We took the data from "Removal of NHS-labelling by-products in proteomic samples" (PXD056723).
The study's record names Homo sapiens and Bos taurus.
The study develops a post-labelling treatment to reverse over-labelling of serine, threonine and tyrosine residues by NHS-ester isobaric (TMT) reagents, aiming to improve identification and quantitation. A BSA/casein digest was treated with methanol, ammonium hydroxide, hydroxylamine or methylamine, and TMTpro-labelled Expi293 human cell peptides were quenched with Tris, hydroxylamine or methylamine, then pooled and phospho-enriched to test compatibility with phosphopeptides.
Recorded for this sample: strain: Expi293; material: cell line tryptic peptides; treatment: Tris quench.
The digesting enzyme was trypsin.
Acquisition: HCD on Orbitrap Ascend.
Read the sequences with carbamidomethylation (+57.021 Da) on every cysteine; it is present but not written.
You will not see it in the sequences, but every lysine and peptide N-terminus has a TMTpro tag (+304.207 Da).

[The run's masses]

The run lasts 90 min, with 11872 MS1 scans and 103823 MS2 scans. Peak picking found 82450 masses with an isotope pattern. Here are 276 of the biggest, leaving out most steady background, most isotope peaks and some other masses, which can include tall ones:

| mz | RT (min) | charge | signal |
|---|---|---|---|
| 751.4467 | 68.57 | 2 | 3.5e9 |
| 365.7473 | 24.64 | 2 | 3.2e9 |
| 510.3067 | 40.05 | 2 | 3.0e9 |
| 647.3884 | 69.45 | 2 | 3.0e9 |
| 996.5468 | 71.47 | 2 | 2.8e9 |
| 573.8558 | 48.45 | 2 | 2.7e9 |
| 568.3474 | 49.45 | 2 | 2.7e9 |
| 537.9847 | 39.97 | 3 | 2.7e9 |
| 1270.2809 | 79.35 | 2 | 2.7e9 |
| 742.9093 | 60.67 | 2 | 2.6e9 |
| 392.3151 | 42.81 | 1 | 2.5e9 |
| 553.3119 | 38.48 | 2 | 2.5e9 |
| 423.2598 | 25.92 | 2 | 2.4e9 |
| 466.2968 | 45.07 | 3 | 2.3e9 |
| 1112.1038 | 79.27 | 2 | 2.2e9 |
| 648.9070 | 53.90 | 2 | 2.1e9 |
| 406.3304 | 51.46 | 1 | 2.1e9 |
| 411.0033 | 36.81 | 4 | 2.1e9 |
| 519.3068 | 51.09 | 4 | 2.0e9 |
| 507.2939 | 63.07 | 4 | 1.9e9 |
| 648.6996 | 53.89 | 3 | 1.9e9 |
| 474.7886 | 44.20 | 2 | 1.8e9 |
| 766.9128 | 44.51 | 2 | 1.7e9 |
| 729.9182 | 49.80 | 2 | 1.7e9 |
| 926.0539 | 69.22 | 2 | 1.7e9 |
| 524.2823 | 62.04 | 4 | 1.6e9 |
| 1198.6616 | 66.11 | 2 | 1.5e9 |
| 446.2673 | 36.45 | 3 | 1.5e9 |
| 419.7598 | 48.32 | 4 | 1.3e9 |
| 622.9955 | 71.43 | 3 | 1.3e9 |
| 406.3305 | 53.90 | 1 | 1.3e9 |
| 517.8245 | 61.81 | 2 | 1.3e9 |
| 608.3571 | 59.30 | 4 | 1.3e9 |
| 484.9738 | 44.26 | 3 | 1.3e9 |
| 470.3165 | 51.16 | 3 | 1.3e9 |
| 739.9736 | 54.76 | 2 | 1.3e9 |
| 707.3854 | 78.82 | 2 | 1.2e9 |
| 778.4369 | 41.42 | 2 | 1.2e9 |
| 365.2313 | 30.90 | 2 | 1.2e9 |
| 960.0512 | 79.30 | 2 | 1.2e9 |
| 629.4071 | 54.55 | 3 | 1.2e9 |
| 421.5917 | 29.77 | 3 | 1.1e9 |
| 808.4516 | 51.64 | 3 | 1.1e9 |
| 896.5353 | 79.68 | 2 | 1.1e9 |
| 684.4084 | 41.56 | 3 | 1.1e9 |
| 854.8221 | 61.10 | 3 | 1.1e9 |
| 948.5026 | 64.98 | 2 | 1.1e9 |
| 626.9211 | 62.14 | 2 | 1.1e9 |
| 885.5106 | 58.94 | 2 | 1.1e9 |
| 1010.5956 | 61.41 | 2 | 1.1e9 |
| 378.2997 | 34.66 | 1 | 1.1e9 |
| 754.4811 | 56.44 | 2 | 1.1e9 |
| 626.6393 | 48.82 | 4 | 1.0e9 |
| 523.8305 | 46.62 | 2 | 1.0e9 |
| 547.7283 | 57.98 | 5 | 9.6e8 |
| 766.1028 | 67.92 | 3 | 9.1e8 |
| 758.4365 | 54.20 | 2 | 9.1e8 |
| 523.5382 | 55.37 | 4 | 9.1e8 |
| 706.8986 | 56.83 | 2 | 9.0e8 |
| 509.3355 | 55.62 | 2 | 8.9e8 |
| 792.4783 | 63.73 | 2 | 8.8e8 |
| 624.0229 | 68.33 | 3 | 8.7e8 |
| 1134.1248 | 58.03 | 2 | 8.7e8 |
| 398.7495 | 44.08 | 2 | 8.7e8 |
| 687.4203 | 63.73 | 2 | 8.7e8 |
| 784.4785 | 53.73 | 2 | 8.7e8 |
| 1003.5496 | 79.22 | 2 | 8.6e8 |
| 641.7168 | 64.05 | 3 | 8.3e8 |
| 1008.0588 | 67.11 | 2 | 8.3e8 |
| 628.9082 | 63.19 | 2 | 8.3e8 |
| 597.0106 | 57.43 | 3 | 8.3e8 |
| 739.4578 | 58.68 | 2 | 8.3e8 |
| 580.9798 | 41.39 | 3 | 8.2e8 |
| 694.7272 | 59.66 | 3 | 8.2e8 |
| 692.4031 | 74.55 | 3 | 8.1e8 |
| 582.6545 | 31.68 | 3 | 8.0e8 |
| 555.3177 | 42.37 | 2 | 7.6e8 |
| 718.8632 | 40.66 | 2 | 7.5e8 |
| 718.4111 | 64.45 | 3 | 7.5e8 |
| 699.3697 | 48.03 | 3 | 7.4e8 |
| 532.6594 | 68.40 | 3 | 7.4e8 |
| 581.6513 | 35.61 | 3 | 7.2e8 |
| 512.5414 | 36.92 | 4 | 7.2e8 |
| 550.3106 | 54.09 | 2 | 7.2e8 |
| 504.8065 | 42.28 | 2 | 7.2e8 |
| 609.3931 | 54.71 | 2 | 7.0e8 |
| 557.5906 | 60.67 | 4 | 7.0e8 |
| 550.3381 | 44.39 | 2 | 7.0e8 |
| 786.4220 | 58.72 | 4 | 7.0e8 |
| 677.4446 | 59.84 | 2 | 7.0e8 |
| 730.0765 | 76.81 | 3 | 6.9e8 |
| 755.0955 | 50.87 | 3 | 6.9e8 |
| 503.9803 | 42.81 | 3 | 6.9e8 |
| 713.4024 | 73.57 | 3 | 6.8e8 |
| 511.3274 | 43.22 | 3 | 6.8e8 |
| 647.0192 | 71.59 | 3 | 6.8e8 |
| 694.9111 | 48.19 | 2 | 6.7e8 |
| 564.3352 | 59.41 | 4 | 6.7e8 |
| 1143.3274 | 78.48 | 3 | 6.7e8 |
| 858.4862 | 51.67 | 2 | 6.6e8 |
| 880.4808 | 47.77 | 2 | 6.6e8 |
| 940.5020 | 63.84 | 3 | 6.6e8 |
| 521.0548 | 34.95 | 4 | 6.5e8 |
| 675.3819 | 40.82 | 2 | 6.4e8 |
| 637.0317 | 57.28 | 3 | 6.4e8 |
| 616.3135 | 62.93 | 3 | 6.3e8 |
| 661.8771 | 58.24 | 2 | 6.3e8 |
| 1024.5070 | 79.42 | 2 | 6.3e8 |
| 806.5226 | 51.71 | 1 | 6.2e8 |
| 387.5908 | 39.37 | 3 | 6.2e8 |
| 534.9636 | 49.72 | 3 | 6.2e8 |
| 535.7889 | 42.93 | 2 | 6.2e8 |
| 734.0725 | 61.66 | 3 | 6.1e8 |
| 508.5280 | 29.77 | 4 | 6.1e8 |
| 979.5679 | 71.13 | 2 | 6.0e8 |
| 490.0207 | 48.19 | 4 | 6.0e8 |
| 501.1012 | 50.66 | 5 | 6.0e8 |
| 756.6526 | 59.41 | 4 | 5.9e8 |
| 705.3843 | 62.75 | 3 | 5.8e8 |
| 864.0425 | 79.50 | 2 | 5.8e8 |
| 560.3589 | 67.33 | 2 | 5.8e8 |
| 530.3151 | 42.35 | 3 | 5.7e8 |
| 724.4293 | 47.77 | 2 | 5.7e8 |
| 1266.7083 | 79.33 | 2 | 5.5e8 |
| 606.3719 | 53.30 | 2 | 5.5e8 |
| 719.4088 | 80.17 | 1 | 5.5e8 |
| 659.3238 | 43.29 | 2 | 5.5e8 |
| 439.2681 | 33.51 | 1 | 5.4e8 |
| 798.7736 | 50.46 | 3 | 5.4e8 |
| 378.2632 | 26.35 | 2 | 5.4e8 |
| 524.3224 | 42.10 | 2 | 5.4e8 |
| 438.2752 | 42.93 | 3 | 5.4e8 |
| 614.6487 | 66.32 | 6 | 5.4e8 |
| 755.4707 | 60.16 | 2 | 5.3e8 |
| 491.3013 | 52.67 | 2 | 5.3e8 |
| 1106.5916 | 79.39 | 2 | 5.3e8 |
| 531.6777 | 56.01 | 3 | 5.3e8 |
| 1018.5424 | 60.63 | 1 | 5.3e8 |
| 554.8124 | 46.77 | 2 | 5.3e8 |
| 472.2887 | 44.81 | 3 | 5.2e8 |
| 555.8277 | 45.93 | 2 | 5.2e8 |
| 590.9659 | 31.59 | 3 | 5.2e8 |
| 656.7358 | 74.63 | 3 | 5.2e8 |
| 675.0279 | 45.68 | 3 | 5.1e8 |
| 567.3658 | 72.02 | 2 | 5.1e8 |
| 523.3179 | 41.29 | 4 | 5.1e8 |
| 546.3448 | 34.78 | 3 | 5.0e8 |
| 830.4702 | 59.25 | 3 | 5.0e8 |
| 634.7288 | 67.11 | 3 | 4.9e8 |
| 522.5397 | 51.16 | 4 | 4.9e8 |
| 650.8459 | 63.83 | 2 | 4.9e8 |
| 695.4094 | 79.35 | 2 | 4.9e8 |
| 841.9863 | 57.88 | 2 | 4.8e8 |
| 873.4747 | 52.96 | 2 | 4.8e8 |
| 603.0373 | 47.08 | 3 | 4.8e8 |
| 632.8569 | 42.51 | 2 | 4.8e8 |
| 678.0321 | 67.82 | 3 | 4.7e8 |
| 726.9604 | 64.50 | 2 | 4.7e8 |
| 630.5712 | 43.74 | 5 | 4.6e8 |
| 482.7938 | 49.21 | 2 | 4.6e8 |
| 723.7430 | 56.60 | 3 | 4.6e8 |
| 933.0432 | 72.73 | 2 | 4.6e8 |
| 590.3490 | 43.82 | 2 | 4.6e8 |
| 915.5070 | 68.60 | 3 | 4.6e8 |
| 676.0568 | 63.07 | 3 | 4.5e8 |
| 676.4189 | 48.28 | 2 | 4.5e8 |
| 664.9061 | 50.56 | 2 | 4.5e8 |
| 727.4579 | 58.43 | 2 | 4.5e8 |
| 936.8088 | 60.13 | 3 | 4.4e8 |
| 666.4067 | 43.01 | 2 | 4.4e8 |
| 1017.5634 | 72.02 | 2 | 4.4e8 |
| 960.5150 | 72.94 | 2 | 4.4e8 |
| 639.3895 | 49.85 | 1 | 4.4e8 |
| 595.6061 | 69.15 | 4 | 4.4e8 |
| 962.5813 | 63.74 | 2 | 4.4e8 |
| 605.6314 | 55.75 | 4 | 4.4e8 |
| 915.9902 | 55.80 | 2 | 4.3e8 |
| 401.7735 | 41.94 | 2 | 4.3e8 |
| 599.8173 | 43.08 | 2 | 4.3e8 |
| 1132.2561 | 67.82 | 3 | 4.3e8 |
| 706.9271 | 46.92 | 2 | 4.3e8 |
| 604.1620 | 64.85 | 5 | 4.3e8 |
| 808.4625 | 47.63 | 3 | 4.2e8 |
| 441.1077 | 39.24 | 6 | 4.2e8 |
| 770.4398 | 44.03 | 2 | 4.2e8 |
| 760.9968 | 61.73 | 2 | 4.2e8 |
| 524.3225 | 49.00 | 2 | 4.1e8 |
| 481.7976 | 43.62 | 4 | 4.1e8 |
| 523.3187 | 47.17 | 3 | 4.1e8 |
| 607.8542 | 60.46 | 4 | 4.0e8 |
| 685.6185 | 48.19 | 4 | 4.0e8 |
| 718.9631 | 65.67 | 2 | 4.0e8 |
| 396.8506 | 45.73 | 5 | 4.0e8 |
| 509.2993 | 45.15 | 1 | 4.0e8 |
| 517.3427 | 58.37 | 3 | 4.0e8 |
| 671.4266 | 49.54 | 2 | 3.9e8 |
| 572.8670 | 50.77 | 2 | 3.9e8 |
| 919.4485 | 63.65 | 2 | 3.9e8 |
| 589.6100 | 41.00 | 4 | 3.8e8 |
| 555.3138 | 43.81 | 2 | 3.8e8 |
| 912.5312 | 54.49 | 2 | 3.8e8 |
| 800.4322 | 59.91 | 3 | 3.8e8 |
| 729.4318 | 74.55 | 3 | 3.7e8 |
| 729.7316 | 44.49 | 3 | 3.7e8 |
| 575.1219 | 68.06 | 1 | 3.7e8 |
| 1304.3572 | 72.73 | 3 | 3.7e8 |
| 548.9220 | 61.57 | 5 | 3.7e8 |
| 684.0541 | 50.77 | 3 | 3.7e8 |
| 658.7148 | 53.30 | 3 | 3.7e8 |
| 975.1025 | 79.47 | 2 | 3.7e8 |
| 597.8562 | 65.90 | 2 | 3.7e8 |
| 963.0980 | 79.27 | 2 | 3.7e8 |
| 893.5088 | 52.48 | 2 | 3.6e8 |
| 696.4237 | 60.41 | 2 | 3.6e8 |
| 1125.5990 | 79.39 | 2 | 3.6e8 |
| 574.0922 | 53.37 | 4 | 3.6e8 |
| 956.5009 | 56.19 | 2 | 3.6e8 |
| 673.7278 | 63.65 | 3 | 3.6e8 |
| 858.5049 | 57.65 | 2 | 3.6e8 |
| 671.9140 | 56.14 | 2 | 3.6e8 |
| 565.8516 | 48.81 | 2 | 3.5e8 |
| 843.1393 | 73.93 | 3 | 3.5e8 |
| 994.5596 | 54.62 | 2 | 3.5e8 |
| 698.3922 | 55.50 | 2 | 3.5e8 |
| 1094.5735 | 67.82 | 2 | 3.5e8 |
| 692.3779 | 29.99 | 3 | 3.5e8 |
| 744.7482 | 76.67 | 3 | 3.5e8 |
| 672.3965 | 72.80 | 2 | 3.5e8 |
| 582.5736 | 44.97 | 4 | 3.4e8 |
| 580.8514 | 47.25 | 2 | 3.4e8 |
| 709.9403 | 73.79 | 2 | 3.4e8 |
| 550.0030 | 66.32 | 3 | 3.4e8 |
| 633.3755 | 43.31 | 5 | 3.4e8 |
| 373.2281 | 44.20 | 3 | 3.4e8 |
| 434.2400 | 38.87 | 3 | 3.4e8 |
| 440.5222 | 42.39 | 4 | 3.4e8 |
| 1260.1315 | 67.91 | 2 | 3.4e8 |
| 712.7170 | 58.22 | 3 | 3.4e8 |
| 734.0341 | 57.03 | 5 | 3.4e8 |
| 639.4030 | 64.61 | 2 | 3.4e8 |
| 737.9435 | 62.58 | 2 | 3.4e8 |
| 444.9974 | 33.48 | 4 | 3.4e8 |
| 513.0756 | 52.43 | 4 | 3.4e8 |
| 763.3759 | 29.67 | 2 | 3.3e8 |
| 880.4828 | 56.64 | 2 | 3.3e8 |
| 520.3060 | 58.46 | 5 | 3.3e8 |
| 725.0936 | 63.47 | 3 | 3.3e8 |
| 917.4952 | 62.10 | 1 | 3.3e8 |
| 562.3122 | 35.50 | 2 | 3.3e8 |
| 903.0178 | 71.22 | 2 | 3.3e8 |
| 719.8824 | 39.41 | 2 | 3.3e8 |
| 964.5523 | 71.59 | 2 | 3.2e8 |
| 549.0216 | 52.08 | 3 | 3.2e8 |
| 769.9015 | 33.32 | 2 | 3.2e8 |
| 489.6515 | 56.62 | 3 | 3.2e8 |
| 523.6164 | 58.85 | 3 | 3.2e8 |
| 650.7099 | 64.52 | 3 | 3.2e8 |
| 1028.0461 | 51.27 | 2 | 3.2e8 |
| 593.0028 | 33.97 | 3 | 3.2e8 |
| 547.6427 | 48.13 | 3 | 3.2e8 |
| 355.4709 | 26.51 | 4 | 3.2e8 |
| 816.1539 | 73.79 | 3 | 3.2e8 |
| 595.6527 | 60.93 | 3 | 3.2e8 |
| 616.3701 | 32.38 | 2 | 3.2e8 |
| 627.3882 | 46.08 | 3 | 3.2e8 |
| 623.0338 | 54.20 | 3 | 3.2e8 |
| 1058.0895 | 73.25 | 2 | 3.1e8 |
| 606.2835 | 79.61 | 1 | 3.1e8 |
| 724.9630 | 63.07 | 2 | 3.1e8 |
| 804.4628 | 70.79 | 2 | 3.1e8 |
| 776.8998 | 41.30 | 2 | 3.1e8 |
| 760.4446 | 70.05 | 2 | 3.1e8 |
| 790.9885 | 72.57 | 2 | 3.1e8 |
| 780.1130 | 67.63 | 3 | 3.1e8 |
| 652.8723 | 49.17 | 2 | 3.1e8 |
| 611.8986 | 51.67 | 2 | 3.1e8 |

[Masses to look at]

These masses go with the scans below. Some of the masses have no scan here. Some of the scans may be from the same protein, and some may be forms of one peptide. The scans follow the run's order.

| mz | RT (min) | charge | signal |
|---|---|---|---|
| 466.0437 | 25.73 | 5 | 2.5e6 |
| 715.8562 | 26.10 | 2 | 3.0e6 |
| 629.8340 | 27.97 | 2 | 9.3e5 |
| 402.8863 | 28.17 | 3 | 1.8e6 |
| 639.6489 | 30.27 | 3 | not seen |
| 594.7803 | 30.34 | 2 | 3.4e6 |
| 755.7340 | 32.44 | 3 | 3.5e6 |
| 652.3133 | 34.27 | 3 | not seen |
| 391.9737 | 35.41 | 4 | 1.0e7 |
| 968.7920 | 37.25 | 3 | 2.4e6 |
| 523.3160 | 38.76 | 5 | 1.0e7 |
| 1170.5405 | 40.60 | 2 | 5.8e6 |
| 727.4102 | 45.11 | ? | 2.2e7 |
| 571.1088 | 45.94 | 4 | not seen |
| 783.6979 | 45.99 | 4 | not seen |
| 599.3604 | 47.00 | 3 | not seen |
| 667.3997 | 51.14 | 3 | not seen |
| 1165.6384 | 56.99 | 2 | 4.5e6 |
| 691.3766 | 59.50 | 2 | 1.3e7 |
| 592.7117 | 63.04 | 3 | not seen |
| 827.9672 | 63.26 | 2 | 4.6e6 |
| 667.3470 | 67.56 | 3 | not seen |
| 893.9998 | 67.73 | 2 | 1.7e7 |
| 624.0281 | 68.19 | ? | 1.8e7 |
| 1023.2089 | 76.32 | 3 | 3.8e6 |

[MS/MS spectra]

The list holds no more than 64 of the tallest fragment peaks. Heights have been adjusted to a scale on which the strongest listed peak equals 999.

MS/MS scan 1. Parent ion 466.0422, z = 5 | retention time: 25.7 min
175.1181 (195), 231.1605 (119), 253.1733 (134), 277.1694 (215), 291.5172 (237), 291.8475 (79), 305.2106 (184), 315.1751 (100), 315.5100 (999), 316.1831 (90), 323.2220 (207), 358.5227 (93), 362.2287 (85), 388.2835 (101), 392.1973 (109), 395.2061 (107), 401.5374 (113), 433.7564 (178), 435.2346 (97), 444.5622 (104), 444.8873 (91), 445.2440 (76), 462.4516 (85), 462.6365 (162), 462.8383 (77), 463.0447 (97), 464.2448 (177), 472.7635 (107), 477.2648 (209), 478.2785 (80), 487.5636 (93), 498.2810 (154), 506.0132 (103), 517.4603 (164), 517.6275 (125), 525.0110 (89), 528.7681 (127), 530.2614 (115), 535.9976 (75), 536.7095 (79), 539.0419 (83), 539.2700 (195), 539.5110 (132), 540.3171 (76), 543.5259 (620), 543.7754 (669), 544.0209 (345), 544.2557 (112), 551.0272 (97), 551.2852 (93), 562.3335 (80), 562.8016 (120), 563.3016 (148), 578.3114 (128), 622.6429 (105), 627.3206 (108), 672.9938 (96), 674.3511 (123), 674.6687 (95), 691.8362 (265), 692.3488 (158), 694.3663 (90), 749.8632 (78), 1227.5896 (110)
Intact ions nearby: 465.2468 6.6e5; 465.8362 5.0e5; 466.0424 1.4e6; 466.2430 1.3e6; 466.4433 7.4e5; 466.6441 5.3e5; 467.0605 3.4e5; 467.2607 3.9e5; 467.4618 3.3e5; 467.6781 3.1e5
Fragment annotation: y1 +R (175.12), y4(2+) +QKM (433.76), y5(2+) +E (498.28), y6(2+) +E (562.80), y7(2+) +E (627.32), y8(2+) +E (691.84), y12(3+) (622.64), b1(2+) +R (231.16), b4(3+) +PRD (277.17), b5(2+) +D (472.76), b5(3+) (315.51), b6(3+) +E (358.52), b7(3+) +E (401.54), b8(3+) +E (444.56), b9(3+) +E (487.56), b10(3+) +Q (530.26), b11(3+) +K (674.35), b5-NH3(2+) (464.24), b6-NH3(2+) (528.77), prec-H2O(5+) (462.45), prec-NH3(5+) (462.64), whole tag (305.21), prec-NH3(5+) iso1 (462.84), y6(2+) iso1 (563.30)
First choice: RPRDDEEEEQKMR
Confidence in the match: 0.99

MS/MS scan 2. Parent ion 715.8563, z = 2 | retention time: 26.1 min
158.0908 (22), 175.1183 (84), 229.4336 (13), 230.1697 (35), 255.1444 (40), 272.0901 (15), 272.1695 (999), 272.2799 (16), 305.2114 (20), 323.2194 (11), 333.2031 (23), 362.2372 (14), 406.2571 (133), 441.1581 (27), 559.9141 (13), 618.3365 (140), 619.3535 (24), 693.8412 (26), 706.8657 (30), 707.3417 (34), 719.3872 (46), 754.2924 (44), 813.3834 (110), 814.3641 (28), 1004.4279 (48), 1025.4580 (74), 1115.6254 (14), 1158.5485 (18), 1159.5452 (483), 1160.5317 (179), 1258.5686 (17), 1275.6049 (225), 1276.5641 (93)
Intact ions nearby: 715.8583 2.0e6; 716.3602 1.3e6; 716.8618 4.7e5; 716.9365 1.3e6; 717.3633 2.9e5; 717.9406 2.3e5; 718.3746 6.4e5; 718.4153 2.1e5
Fragment annotation: y1 +R (175.12), y2 +P (272.17), y7 (813.38), y9 +PD (1025.46), b1 +T (406.26), b3 +PD (618.34), b4 +T (719.39), b8 (1159.55), y1-NH3 (158.09), y2-NH3 (255.14), prec-NH3(2+) (707.34), whole tag (305.21)
First choice: TPDTPNNDPR
Confidence in the match: 0.99

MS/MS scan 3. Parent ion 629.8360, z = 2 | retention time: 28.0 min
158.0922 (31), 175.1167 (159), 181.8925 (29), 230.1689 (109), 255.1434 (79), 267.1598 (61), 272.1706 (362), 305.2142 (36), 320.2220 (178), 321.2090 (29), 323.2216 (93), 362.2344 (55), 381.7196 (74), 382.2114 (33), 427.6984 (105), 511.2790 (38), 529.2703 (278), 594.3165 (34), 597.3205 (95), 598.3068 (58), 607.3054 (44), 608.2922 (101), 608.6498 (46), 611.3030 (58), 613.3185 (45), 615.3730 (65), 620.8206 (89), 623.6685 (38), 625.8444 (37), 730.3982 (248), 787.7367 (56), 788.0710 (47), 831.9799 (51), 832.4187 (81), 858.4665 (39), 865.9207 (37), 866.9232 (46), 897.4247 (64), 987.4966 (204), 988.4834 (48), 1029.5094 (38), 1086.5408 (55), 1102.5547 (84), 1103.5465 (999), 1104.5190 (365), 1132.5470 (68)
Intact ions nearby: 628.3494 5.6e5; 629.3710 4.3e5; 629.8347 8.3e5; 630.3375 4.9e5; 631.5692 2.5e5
Fragment annotation: y1 +R (175.12), y2 +P (272.17), y4 +QE (529.27), y8 (897.42), b1 +G (362.23), b4 +PGV (615.37), b5 +D (730.40), b6 +Q (858.47), b7 +E (987.50), y1-NH3 (158.09), y2-NH3 (255.14), prec-H2O(2+) (620.82), whole tag (305.21)
First choice: GPGVDQEPR
Confidence in the match: 0.99

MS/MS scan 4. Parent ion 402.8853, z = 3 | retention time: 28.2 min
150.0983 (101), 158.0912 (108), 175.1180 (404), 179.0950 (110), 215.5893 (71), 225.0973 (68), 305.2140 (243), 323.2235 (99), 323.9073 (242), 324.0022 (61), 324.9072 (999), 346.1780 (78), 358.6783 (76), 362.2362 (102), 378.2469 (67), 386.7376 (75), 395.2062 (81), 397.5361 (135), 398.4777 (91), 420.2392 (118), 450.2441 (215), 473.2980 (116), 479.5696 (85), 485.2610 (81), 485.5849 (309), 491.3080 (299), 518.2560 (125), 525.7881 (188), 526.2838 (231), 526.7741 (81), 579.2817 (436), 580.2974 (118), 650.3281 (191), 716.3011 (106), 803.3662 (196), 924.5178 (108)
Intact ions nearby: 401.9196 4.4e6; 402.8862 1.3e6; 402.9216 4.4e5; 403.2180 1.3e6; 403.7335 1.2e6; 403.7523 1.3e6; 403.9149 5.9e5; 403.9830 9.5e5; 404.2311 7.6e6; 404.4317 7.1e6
Fragment annotation: y1 +R (175.12), y3 +QF (450.24), y4 +E (579.28), y5(2+) +H (358.68), y6 +S (803.37), b2 +VS (491.31), y1-NH3 (158.09), b2-H2O (473.30), whole tag (305.21)
First choice: VSHEQFR
Confidence in the match: 0.99

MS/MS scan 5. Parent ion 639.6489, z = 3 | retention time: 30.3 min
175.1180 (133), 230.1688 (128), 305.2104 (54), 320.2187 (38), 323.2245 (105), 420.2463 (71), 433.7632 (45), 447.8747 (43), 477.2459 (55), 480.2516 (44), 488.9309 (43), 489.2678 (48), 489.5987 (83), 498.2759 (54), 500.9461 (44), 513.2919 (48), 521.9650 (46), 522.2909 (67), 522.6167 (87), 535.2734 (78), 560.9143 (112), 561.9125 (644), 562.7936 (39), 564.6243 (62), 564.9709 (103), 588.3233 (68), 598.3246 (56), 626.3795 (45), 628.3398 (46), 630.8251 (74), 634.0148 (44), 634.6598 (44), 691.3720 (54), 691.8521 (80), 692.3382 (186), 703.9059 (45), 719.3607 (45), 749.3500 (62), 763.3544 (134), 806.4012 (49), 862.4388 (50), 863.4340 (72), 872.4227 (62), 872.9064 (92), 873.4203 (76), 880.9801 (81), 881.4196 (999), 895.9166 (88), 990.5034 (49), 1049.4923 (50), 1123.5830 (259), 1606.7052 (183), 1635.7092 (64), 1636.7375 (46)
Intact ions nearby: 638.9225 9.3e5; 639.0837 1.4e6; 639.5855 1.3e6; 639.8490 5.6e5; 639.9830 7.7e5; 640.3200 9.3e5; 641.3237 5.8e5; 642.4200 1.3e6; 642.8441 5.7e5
Relative to scan 1, the neutral mass is about 409.25 Da lighter. Recurring here: scan 1's y1, y4(2+), y5(2+) and y8(2+).
Fragment annotation: y1 +R (175.12), y4(2+) +QKM (433.76), y5(2+) +E (498.28), y8(2+) +EEE (691.85), y9(2+) +D (749.35), b1 +D (420.25), b2 +D (535.27), b8(2+) (806.40)
First choice: DDEEEEQKMR
Confidence in the match: 0.90

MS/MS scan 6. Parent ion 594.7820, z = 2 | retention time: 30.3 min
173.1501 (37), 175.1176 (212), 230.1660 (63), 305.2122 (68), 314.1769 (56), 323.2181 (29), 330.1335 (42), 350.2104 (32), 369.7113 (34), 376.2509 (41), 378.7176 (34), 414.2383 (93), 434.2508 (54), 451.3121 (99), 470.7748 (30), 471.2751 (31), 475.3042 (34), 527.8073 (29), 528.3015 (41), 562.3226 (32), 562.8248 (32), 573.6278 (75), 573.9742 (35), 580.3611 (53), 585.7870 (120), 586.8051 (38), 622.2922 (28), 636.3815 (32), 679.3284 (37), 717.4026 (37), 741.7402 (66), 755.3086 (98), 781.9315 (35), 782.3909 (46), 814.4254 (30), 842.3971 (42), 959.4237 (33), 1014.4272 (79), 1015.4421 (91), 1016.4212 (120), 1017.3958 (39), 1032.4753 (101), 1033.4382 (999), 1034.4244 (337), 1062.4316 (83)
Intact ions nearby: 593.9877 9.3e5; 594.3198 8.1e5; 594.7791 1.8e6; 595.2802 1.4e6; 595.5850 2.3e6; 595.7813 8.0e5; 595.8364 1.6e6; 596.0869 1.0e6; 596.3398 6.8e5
Fragment annotation: y1 +R (175.12), y7 (755.31), b1 +E (434.25), b4 +GMG (679.33), b5 +Y (842.40), whole tag (305.21)
First choice: EGMGYGDR
Confidence in the match: 0.65
Runners-up: none of these [0.35]

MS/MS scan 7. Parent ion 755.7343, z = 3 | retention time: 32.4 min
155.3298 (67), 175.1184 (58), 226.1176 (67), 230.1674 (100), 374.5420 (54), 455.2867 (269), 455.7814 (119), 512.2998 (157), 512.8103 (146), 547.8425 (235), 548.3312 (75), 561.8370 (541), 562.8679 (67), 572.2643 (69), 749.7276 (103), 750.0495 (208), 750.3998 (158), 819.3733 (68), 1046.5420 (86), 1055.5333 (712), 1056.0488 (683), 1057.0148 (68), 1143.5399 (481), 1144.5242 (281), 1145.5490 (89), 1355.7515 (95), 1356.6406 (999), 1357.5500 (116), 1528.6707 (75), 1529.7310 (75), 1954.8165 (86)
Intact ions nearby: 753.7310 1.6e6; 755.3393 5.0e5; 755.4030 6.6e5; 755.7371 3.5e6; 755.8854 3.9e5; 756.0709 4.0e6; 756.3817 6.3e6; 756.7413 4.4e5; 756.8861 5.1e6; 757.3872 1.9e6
Fragment annotation: y1 +R (175.12), y7 (819.37), y10 +PQV (1143.54), y10(2+) (572.26), y12 +NV (1356.64), y14 +GD (1528.67), b3(2+) +KGD (455.29), b4(2+) +N (512.30), b5(2+) +V (561.84), prec-H2O(3+) (749.73), prec-NH3(3+) (750.05), int. PQ (226.12)
First choice: KGDNVPQVNGENTER
Confidence in the match: 0.90

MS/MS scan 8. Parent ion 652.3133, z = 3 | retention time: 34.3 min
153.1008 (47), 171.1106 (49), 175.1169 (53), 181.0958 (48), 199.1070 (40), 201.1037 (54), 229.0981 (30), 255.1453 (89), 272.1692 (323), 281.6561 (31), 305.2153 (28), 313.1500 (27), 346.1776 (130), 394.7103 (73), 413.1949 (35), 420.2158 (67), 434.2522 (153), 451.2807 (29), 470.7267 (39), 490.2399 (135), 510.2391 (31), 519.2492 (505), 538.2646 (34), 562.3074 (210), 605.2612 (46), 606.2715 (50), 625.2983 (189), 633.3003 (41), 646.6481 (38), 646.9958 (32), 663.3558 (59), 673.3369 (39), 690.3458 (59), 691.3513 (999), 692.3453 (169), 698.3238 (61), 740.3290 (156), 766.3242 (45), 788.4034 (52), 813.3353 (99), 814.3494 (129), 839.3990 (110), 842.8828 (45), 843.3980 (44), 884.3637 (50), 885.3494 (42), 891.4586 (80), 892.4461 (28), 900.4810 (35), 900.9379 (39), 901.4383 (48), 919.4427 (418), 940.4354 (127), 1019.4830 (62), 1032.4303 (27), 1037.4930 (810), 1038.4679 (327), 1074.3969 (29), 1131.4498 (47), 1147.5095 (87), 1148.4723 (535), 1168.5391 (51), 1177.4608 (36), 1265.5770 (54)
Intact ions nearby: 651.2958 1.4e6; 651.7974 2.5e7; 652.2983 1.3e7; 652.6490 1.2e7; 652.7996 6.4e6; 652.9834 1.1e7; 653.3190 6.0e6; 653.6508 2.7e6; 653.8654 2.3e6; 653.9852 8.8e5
Fragment annotation: y1 +R (175.12), y2 +P (272.17), b1 +E (434.25), b3 +AG (562.31), b4 +E (691.35), b7 +MES (1038.47), y2-NH3 (255.15), b4-H2O (673.34), a4 (663.36)
First choice: EAGEMESSTLQESPR
Confidence in the match: 0.90
Looks chimeric with: EQEPMPTVDSHEPR [z=3] - y4 (538.26), y5 (625.30), y6 (740.33), b4 (788.40), b5 (919.44), y8 (940.44), y9 (1037.49), y11 (1265.58)

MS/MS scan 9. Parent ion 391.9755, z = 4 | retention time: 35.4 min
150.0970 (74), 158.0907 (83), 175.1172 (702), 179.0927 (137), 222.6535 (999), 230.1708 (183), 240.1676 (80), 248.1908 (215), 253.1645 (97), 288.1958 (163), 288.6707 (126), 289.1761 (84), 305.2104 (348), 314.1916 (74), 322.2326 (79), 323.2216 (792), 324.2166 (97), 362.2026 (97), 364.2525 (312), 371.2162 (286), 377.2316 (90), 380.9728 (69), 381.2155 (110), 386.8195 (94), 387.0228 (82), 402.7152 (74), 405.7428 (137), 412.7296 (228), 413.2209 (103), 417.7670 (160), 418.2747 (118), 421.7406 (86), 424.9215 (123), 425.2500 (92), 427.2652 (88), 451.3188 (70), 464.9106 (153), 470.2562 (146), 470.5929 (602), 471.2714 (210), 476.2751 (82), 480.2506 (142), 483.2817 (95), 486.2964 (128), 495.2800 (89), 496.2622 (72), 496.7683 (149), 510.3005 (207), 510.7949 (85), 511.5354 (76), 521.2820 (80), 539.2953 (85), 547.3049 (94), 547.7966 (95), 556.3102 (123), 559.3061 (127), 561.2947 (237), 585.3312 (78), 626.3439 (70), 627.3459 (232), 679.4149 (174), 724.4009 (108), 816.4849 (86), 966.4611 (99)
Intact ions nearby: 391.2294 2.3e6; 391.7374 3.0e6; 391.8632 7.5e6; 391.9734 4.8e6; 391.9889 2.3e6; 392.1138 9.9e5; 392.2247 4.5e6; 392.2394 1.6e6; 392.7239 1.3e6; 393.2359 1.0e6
Fragment annotation: y1 +R (175.12), y3(2+) +LR (222.65), y6(2+) +PAE (371.22), y7(2+) +T (421.74), y8(2+) +F (495.28), b2(2+) +RD (288.67), b3(2+) +F (362.20), b4(2+) +T (412.73), b6(2+) +PA (496.77), b7(2+) +E (561.29), y1-NH3 (158.09), y2-NH3 (314.19), y3-NH3 (427.27), y4-NH3 (556.31), y5-NH3 (627.35), y6-NH3 (724.40), y7-NH3(2+) (413.22), b2-NH3 (559.31), whole tag (305.21)
First choice: RDFTPAELRR
Confidence in the match: 0.99

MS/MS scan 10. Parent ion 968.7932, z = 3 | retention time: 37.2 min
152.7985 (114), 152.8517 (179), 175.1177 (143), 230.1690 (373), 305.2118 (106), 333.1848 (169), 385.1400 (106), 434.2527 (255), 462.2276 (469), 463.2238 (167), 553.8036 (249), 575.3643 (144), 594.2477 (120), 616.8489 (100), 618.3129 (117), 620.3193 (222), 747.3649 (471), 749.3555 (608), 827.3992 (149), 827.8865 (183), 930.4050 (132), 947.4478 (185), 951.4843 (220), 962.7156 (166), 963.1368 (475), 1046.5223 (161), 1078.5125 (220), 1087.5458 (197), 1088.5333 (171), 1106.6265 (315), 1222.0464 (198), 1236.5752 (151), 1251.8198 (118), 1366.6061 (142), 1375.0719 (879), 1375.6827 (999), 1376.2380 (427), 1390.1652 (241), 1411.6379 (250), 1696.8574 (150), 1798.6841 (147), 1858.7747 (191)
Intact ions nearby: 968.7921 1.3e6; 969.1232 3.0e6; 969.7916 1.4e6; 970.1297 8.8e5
Fragment annotation: y1 +R (175.12), y3 +SA (333.18), y4 +E (462.23), y7(2+) +PKD (553.80), y10(2+) +EEE (747.36), y16(2+) (1078.51), b1 +E (434.25), b3 +GE (620.32), b4 +E (749.36), b6 +PT (947.45), b7 +V (1046.52), b10 +YSD (1411.64), whole tag (305.21)
First choice: EGEEPTVYSDEEEPKDESAR
Confidence in the match: 0.99

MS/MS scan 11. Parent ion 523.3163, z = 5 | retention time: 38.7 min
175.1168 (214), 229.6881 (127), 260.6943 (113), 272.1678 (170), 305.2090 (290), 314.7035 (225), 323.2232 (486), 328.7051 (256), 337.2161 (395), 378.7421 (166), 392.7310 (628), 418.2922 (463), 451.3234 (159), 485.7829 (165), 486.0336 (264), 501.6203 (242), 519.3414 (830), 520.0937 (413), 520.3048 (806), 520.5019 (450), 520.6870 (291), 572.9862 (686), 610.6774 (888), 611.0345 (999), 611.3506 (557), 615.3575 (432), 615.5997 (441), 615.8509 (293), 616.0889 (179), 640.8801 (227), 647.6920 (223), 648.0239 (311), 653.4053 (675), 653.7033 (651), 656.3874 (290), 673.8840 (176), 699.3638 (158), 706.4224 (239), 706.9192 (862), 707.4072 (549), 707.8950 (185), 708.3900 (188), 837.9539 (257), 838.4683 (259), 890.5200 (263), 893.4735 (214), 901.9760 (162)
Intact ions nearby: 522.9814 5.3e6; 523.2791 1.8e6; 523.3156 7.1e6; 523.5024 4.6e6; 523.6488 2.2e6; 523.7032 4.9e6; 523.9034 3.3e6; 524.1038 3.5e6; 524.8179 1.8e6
Fragment annotation: nothing assigned
First choice: unidentified

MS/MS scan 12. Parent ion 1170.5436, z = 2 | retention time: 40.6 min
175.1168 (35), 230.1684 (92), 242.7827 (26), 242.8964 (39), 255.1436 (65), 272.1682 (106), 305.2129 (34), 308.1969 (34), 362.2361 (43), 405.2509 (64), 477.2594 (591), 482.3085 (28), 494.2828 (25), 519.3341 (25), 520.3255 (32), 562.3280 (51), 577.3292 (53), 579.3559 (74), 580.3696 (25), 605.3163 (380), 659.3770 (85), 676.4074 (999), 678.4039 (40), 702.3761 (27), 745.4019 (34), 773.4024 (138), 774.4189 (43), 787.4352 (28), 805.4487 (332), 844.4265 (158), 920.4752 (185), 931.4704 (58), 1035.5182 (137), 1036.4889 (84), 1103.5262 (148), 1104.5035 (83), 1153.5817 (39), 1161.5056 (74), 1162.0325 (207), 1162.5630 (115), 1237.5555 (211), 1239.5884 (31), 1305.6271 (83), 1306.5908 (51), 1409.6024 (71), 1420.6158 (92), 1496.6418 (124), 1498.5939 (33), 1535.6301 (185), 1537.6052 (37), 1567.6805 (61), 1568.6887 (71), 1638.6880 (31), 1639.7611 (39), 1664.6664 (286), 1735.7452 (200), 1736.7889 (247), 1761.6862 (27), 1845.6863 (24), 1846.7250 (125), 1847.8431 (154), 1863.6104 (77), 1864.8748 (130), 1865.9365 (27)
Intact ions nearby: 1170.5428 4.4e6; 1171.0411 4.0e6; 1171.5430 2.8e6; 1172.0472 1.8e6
Fragment annotation: y1 +R (175.12), y2 +P (272.17), y4 +PL (482.31), y5 +P (579.36), y6 +P (676.41), y7 +E (805.45), y8 +D (920.48), y11 +SDD (1237.56), y13 +GD (1409.60), y14 +S (1496.64), y15 +A (1567.68), y16 +A (1638.69), y17 +P (1735.75), b1 +G (362.24), b2 +D (477.26), b3 +Q (605.32), b4 +P (702.38), b5 +A (773.40), b7 +AS (931.47), b9 +GD (1103.53), b12 +SDD (1420.62), b13 +D (1535.63), b14 +E (1664.67), y2-NH3 (255.14), y5-NH3 (562.33), y6-NH3 (659.38), y7-H2O (787.44), a3 (577.33), prec-NH3(2+) (1162.03), int. PPL (308.20), whole tag (305.21), y15 iso1 (1568.69)
First choice: GDQPAASGDSDDDEPPPLPR
Confidence in the match: 0.99

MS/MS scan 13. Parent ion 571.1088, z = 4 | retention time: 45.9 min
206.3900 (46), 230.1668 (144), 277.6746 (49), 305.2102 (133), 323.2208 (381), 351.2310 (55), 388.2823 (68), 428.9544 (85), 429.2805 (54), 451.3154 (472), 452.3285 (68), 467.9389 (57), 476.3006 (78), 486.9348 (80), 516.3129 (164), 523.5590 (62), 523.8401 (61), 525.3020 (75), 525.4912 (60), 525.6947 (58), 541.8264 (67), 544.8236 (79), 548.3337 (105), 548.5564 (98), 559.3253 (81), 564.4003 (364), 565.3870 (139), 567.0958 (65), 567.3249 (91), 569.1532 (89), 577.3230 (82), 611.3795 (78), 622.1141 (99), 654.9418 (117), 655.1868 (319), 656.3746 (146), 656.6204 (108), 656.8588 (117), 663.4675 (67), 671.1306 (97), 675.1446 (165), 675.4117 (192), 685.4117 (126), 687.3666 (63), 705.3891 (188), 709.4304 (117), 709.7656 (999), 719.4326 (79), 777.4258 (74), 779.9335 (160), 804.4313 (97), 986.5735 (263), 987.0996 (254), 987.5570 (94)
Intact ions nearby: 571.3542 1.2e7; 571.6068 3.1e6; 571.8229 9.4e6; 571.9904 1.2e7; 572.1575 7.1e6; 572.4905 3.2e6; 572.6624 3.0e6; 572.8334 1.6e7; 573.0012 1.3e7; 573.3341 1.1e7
Fragment annotation: nothing assigned
First choice: not identified

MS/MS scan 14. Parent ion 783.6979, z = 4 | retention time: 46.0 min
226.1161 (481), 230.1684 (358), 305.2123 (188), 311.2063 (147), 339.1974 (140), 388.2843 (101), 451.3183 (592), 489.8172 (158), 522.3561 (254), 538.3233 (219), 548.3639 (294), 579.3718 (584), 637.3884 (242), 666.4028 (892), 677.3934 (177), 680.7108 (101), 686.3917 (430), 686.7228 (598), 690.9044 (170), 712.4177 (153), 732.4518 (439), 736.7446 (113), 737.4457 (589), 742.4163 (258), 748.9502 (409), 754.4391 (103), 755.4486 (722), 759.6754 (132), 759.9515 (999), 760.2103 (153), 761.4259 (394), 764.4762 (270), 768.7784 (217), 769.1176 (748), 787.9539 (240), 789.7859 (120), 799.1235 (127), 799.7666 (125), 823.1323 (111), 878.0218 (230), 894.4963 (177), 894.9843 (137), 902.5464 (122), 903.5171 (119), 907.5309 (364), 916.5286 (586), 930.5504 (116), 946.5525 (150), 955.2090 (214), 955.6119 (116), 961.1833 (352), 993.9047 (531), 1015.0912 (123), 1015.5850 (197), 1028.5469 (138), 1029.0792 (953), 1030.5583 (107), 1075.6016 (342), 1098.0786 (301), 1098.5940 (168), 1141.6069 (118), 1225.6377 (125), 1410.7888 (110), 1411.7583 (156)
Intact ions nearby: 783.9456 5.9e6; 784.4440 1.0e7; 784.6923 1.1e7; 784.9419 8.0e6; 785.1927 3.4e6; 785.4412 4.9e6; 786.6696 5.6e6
Fragment annotation: y1 +K (451.32), y2 +A (522.36), y3 +G (579.37), y4 +S (666.40), y5 +A (737.45), y9(2+) (538.32), b9(2+) (787.95), b12(2+) +VGT (916.53), b14(2+) +PQ (1029.08), b14(3+) (686.39), b16(3+) +PA (742.42), b17(3+) +G (761.43), b18(3+) +L (799.12), b22(3+) (894.50), b12-H2O(2+) (907.53), int. PAG (226.12), whole tag (305.21), b14(3+) iso1 (686.72)
First choice: DKRPLSGPDVGTPQPAGLASGAK
Confidence in the match: 0.90

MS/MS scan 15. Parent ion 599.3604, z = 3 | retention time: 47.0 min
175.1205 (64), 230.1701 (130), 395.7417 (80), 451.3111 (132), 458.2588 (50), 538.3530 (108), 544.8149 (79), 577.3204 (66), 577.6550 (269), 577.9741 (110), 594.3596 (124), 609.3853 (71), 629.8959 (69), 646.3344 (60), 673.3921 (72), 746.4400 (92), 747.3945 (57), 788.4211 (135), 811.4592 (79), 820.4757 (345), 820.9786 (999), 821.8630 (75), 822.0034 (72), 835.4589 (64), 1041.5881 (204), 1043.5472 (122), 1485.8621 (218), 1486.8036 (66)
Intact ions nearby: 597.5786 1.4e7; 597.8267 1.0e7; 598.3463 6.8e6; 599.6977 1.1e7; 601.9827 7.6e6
Fragment annotation: y1 +K (451.31), y2 +S (538.35), y3 +A (609.39), b7(2+) (544.81), b8(2+) +V (594.36), b10(2+) +AS (673.39)
First choice: IRDQLSAVASK
Confidence in the match: 0.65
Runners-up: none of these [0.35]

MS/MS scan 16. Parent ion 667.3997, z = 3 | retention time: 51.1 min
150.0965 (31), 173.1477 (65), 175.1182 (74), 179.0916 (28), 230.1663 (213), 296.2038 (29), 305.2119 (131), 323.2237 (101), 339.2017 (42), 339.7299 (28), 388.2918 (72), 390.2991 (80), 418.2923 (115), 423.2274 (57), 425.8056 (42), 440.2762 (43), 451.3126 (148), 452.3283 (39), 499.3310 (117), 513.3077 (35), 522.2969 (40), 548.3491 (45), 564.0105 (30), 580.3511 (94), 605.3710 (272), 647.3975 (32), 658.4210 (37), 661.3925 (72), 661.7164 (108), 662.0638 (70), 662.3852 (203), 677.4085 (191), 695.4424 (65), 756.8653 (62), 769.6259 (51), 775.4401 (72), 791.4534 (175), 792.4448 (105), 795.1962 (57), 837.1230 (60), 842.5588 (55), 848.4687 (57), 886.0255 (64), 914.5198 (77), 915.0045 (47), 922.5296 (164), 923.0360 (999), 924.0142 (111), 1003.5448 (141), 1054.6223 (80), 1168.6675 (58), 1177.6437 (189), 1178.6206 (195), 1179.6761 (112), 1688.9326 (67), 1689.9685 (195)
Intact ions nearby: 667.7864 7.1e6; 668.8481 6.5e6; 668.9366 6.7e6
Fragment annotation: y1 +K (451.31), y2 +E (580.35), y3 +P (677.41), y3(2+) (339.20), y4 +N (791.45), y6 +PD (1003.54), b1 +I (418.29), b2(2+) +K (425.81), b3(2+) +F (499.33), b5(2+) +PD (605.37), b6(2+) +N (662.39), b8(2+) +PE (775.44), a1 (390.30), prec-H2O(3+) (661.39), prec-NH3(3+) (661.72), int. KFPD (792.44), whole tag (305.21)
First choice: IKFPDNPEK
Confidence in the match: 0.99

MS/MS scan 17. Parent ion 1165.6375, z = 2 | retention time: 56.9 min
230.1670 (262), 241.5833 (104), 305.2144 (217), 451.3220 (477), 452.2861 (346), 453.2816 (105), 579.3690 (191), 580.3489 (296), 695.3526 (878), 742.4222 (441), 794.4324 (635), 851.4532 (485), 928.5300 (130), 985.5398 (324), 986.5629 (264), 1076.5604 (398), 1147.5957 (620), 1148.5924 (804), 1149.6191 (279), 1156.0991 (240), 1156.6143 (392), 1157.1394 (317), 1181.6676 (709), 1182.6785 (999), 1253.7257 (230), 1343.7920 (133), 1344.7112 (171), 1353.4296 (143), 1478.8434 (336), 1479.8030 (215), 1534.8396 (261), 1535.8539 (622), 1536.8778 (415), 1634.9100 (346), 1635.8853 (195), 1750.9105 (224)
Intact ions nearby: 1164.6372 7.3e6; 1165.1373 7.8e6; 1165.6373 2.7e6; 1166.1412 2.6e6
Fragment annotation: y1 +K (451.32), y2 +Q (579.37), y3 +Y (742.42), y5 +SV (928.53), y6 +G (985.54), y8 +PV (1181.67), y12 (1534.84), y13 +T (1635.89), y14 +D (1750.91), b1 +F (452.29), b2 +Q (580.35), b3 +D (695.35), prec-H2O(2+) (1156.61), prec-NH3(2+) (1157.14), y8 iso1 (1182.68)
First choice: FQDTGPQAPVGSVYQK
Confidence in the match: 0.90

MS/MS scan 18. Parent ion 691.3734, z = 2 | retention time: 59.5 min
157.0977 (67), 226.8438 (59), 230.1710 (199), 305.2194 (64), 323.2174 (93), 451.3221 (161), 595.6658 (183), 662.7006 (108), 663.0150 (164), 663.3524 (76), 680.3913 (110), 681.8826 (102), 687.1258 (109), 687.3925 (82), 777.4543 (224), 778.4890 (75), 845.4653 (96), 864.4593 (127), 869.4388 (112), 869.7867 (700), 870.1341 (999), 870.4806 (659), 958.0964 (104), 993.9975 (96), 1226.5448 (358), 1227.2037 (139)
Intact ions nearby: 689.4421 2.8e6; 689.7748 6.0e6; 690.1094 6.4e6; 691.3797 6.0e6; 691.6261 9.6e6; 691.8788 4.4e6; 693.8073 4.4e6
Fragment annotation: nothing assigned
First choice: no reliable match

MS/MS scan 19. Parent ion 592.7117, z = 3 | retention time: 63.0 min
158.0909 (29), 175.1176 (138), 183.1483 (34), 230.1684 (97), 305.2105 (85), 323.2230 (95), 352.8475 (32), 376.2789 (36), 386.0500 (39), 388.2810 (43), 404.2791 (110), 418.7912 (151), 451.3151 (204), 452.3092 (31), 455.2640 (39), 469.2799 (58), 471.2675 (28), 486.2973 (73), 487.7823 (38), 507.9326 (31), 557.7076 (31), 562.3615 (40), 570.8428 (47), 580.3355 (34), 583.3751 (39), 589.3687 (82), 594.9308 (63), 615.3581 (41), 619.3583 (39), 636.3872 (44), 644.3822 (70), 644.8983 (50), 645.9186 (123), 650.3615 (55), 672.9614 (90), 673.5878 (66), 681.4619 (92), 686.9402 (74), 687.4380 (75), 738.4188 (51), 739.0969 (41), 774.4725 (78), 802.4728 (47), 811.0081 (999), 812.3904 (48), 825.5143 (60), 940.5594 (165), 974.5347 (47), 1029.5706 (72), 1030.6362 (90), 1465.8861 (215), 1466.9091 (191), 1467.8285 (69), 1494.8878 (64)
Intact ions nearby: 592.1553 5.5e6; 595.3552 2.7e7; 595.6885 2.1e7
Fragment annotation: y1 +R (175.12), y4 +PTI (486.30), y8 (940.56), y9(2+) +K (686.94), b1 +V (404.28), b2(2+) +K (418.79), b5(2+) +PPF (589.37), b6(2+) +I (645.92), y1-NH3 (158.09), y4-NH3 (469.28), a1 (376.28), int. PPFI (455.26), int. KPPF (774.47), whole tag (305.21), y9(2+) iso1 (687.44)
First choice: VKPPFIPTIR
Confidence in the match: 0.90

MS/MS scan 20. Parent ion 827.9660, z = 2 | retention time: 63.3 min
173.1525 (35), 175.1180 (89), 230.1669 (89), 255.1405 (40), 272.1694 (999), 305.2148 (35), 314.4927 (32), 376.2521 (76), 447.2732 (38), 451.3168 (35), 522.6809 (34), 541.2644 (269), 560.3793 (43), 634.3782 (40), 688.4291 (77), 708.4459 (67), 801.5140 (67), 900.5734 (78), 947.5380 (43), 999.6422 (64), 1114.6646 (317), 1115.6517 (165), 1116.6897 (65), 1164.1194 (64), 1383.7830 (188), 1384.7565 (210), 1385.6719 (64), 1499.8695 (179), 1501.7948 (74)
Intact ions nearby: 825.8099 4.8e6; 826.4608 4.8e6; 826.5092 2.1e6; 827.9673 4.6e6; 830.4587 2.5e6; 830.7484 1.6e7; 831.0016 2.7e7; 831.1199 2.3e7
Fragment annotation: y1 +R (175.12), y2 +P (272.17), y5 +PGD (541.26), b1 +A (376.25), b3 +AL (560.38), b4 +Q (688.43), b5 +L (801.51), b6 +V (900.57), b7 +V (999.64), b8 +D (1114.66), b11 +PGD (1383.78), y2-NH3 (255.14), whole tag (305.21)
First choice: AALQLVVDPGDPR
Confidence in the match: 0.99

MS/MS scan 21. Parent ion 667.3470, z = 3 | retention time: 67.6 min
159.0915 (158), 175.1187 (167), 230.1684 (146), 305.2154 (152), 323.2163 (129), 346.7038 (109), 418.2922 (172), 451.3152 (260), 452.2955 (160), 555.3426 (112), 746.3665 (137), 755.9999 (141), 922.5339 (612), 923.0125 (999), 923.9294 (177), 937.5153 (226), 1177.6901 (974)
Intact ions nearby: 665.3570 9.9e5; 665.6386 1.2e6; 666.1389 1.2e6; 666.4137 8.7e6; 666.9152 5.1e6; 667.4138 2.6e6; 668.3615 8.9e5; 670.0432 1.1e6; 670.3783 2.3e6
Fragment annotation: nothing assigned
First choice: unidentified

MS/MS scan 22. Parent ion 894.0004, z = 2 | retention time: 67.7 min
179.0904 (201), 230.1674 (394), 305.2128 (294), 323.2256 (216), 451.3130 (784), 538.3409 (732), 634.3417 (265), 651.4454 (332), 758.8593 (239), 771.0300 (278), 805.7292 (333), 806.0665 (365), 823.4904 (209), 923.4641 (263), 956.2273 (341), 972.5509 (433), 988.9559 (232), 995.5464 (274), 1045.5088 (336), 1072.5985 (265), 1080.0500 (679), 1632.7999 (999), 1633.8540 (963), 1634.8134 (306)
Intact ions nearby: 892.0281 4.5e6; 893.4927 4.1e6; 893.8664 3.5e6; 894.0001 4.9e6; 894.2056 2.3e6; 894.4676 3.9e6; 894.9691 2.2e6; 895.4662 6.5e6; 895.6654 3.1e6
Fragment annotation: nothing assigned
First choice: none found

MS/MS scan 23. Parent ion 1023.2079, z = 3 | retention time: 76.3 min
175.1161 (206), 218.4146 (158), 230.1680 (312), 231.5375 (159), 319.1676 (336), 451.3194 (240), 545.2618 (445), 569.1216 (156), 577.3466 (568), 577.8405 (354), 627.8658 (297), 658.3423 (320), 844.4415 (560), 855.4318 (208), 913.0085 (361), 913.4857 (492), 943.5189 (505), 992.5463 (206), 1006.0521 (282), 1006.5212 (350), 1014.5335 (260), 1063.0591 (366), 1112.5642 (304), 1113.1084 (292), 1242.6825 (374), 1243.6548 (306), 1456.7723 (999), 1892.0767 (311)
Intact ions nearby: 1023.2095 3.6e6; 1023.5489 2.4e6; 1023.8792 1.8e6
Fragment annotation: y1 +R (175.12), y3 +GS (319.17), y5 +PE (545.26), y6 +L (658.34), y8 +SV (844.44), y9 +V (943.52), y11 +WL (1242.68), b5(2+) (577.35), b6(2+) +T (627.87), b11(2+) (913.49), b12(2+) +W (1006.52), b13(2+) +L (1063.06)
First choice: MGLKDTPTQ[Deamidated]EDWLVSVLPEGSR
Confidence in the match: 0.60
Runners-up: MGLKDTPTQEDWLVSVLPEGSR via the M+1 peak [0.25]; none of these [0.15]
Either deamidation, or the instrument picked a heavier isotope.

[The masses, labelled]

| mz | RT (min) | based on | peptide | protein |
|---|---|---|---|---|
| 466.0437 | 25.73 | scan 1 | RPRDDEEEEQKMR | CTNNBL1 |
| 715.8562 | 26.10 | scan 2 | TPDTPNNDPR | PKN2 |
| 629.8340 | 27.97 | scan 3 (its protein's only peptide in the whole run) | GPGVDQEPR | DSC2 (rests on one peptide) |
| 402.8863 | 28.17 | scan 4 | VSHEQFR | PAK4 (or a close relative) |
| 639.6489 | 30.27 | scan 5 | DDEEEEQKMR | CTNNBL1 |
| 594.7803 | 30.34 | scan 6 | EGMGYGDR (uncertain) | PKN2 (or a close relative), if the peptide is right |
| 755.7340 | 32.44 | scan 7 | KGDNVPQVNGENTER | SCAF8 |
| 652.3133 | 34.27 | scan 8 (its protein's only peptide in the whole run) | EAGEMESSTLQESPR | ARHGAP31 (rests on one peptide) |
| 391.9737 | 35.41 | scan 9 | RDFTPAELRR | PGRMC1 |
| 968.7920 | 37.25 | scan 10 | EGEEPTVYSDEEEPKDESAR | PGRMC1 |
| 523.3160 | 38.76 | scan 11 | not assigned | - |
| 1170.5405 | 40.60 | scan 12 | GDQPAASGDSDDDEPPPLPR | PGRMC1 |
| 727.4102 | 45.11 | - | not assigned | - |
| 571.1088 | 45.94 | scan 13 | not assigned | - |
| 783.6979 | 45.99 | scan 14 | DKRPLSGPDVGTPQPAGLASGAK | PAK4 |
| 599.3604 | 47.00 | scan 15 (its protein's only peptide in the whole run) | IRDQLSAVASK (uncertain) | COMMD9, if the peptide is right (rests on one peptide) |
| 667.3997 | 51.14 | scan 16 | IKFPDNPEK | CTNNBL1 |
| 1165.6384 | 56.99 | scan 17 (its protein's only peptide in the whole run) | FQDTGPQAPVGSVYQK | DBNL (rests on one peptide) |
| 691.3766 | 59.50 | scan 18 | not assigned | - |
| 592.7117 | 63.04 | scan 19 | VKPPFIPTIR | PKN2 |
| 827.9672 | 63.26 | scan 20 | AALQLVVDPGDPR | PAK4 |
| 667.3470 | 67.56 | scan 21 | not assigned | - |
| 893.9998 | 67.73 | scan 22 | not assigned | - |
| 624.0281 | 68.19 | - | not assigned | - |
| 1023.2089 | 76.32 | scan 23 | MGLKDTPTQ[Deamidated]EDWLVSVLPEGSR (uncertain) | XPNPEP1 |

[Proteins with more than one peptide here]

- Scans 1, 5 and 16: 3 peptides of Beta-catenin-like protein 1 (CTNNBL1, Q8WYA6). These scans cover residues 17-29 and 101-109 of its 563 residues.
- Scans 2 and 19: 2 peptides of Serine/threonine-protein kinase N2 (PKN2, Q16513). These scans cover residues 121-130 and 929-938 of its 984 residues. Scan 6 may belong here too.
- Scans 4, 14 and 20: 3 peptides of Serine/threonine-protein kinase PAK 4 (PAK4, O96013). These scans cover residues 176-198 and 299-318 of its 591 residues. 1 of the peptides could also come from a close relative.
- Scans 9, 10 and 12: 3 peptides of Membrane-associated progesterone receptor component 1 (PGRMC1, O00264). These scans cover residues 48-67, 71-80 and 173-192 of its 195 residues.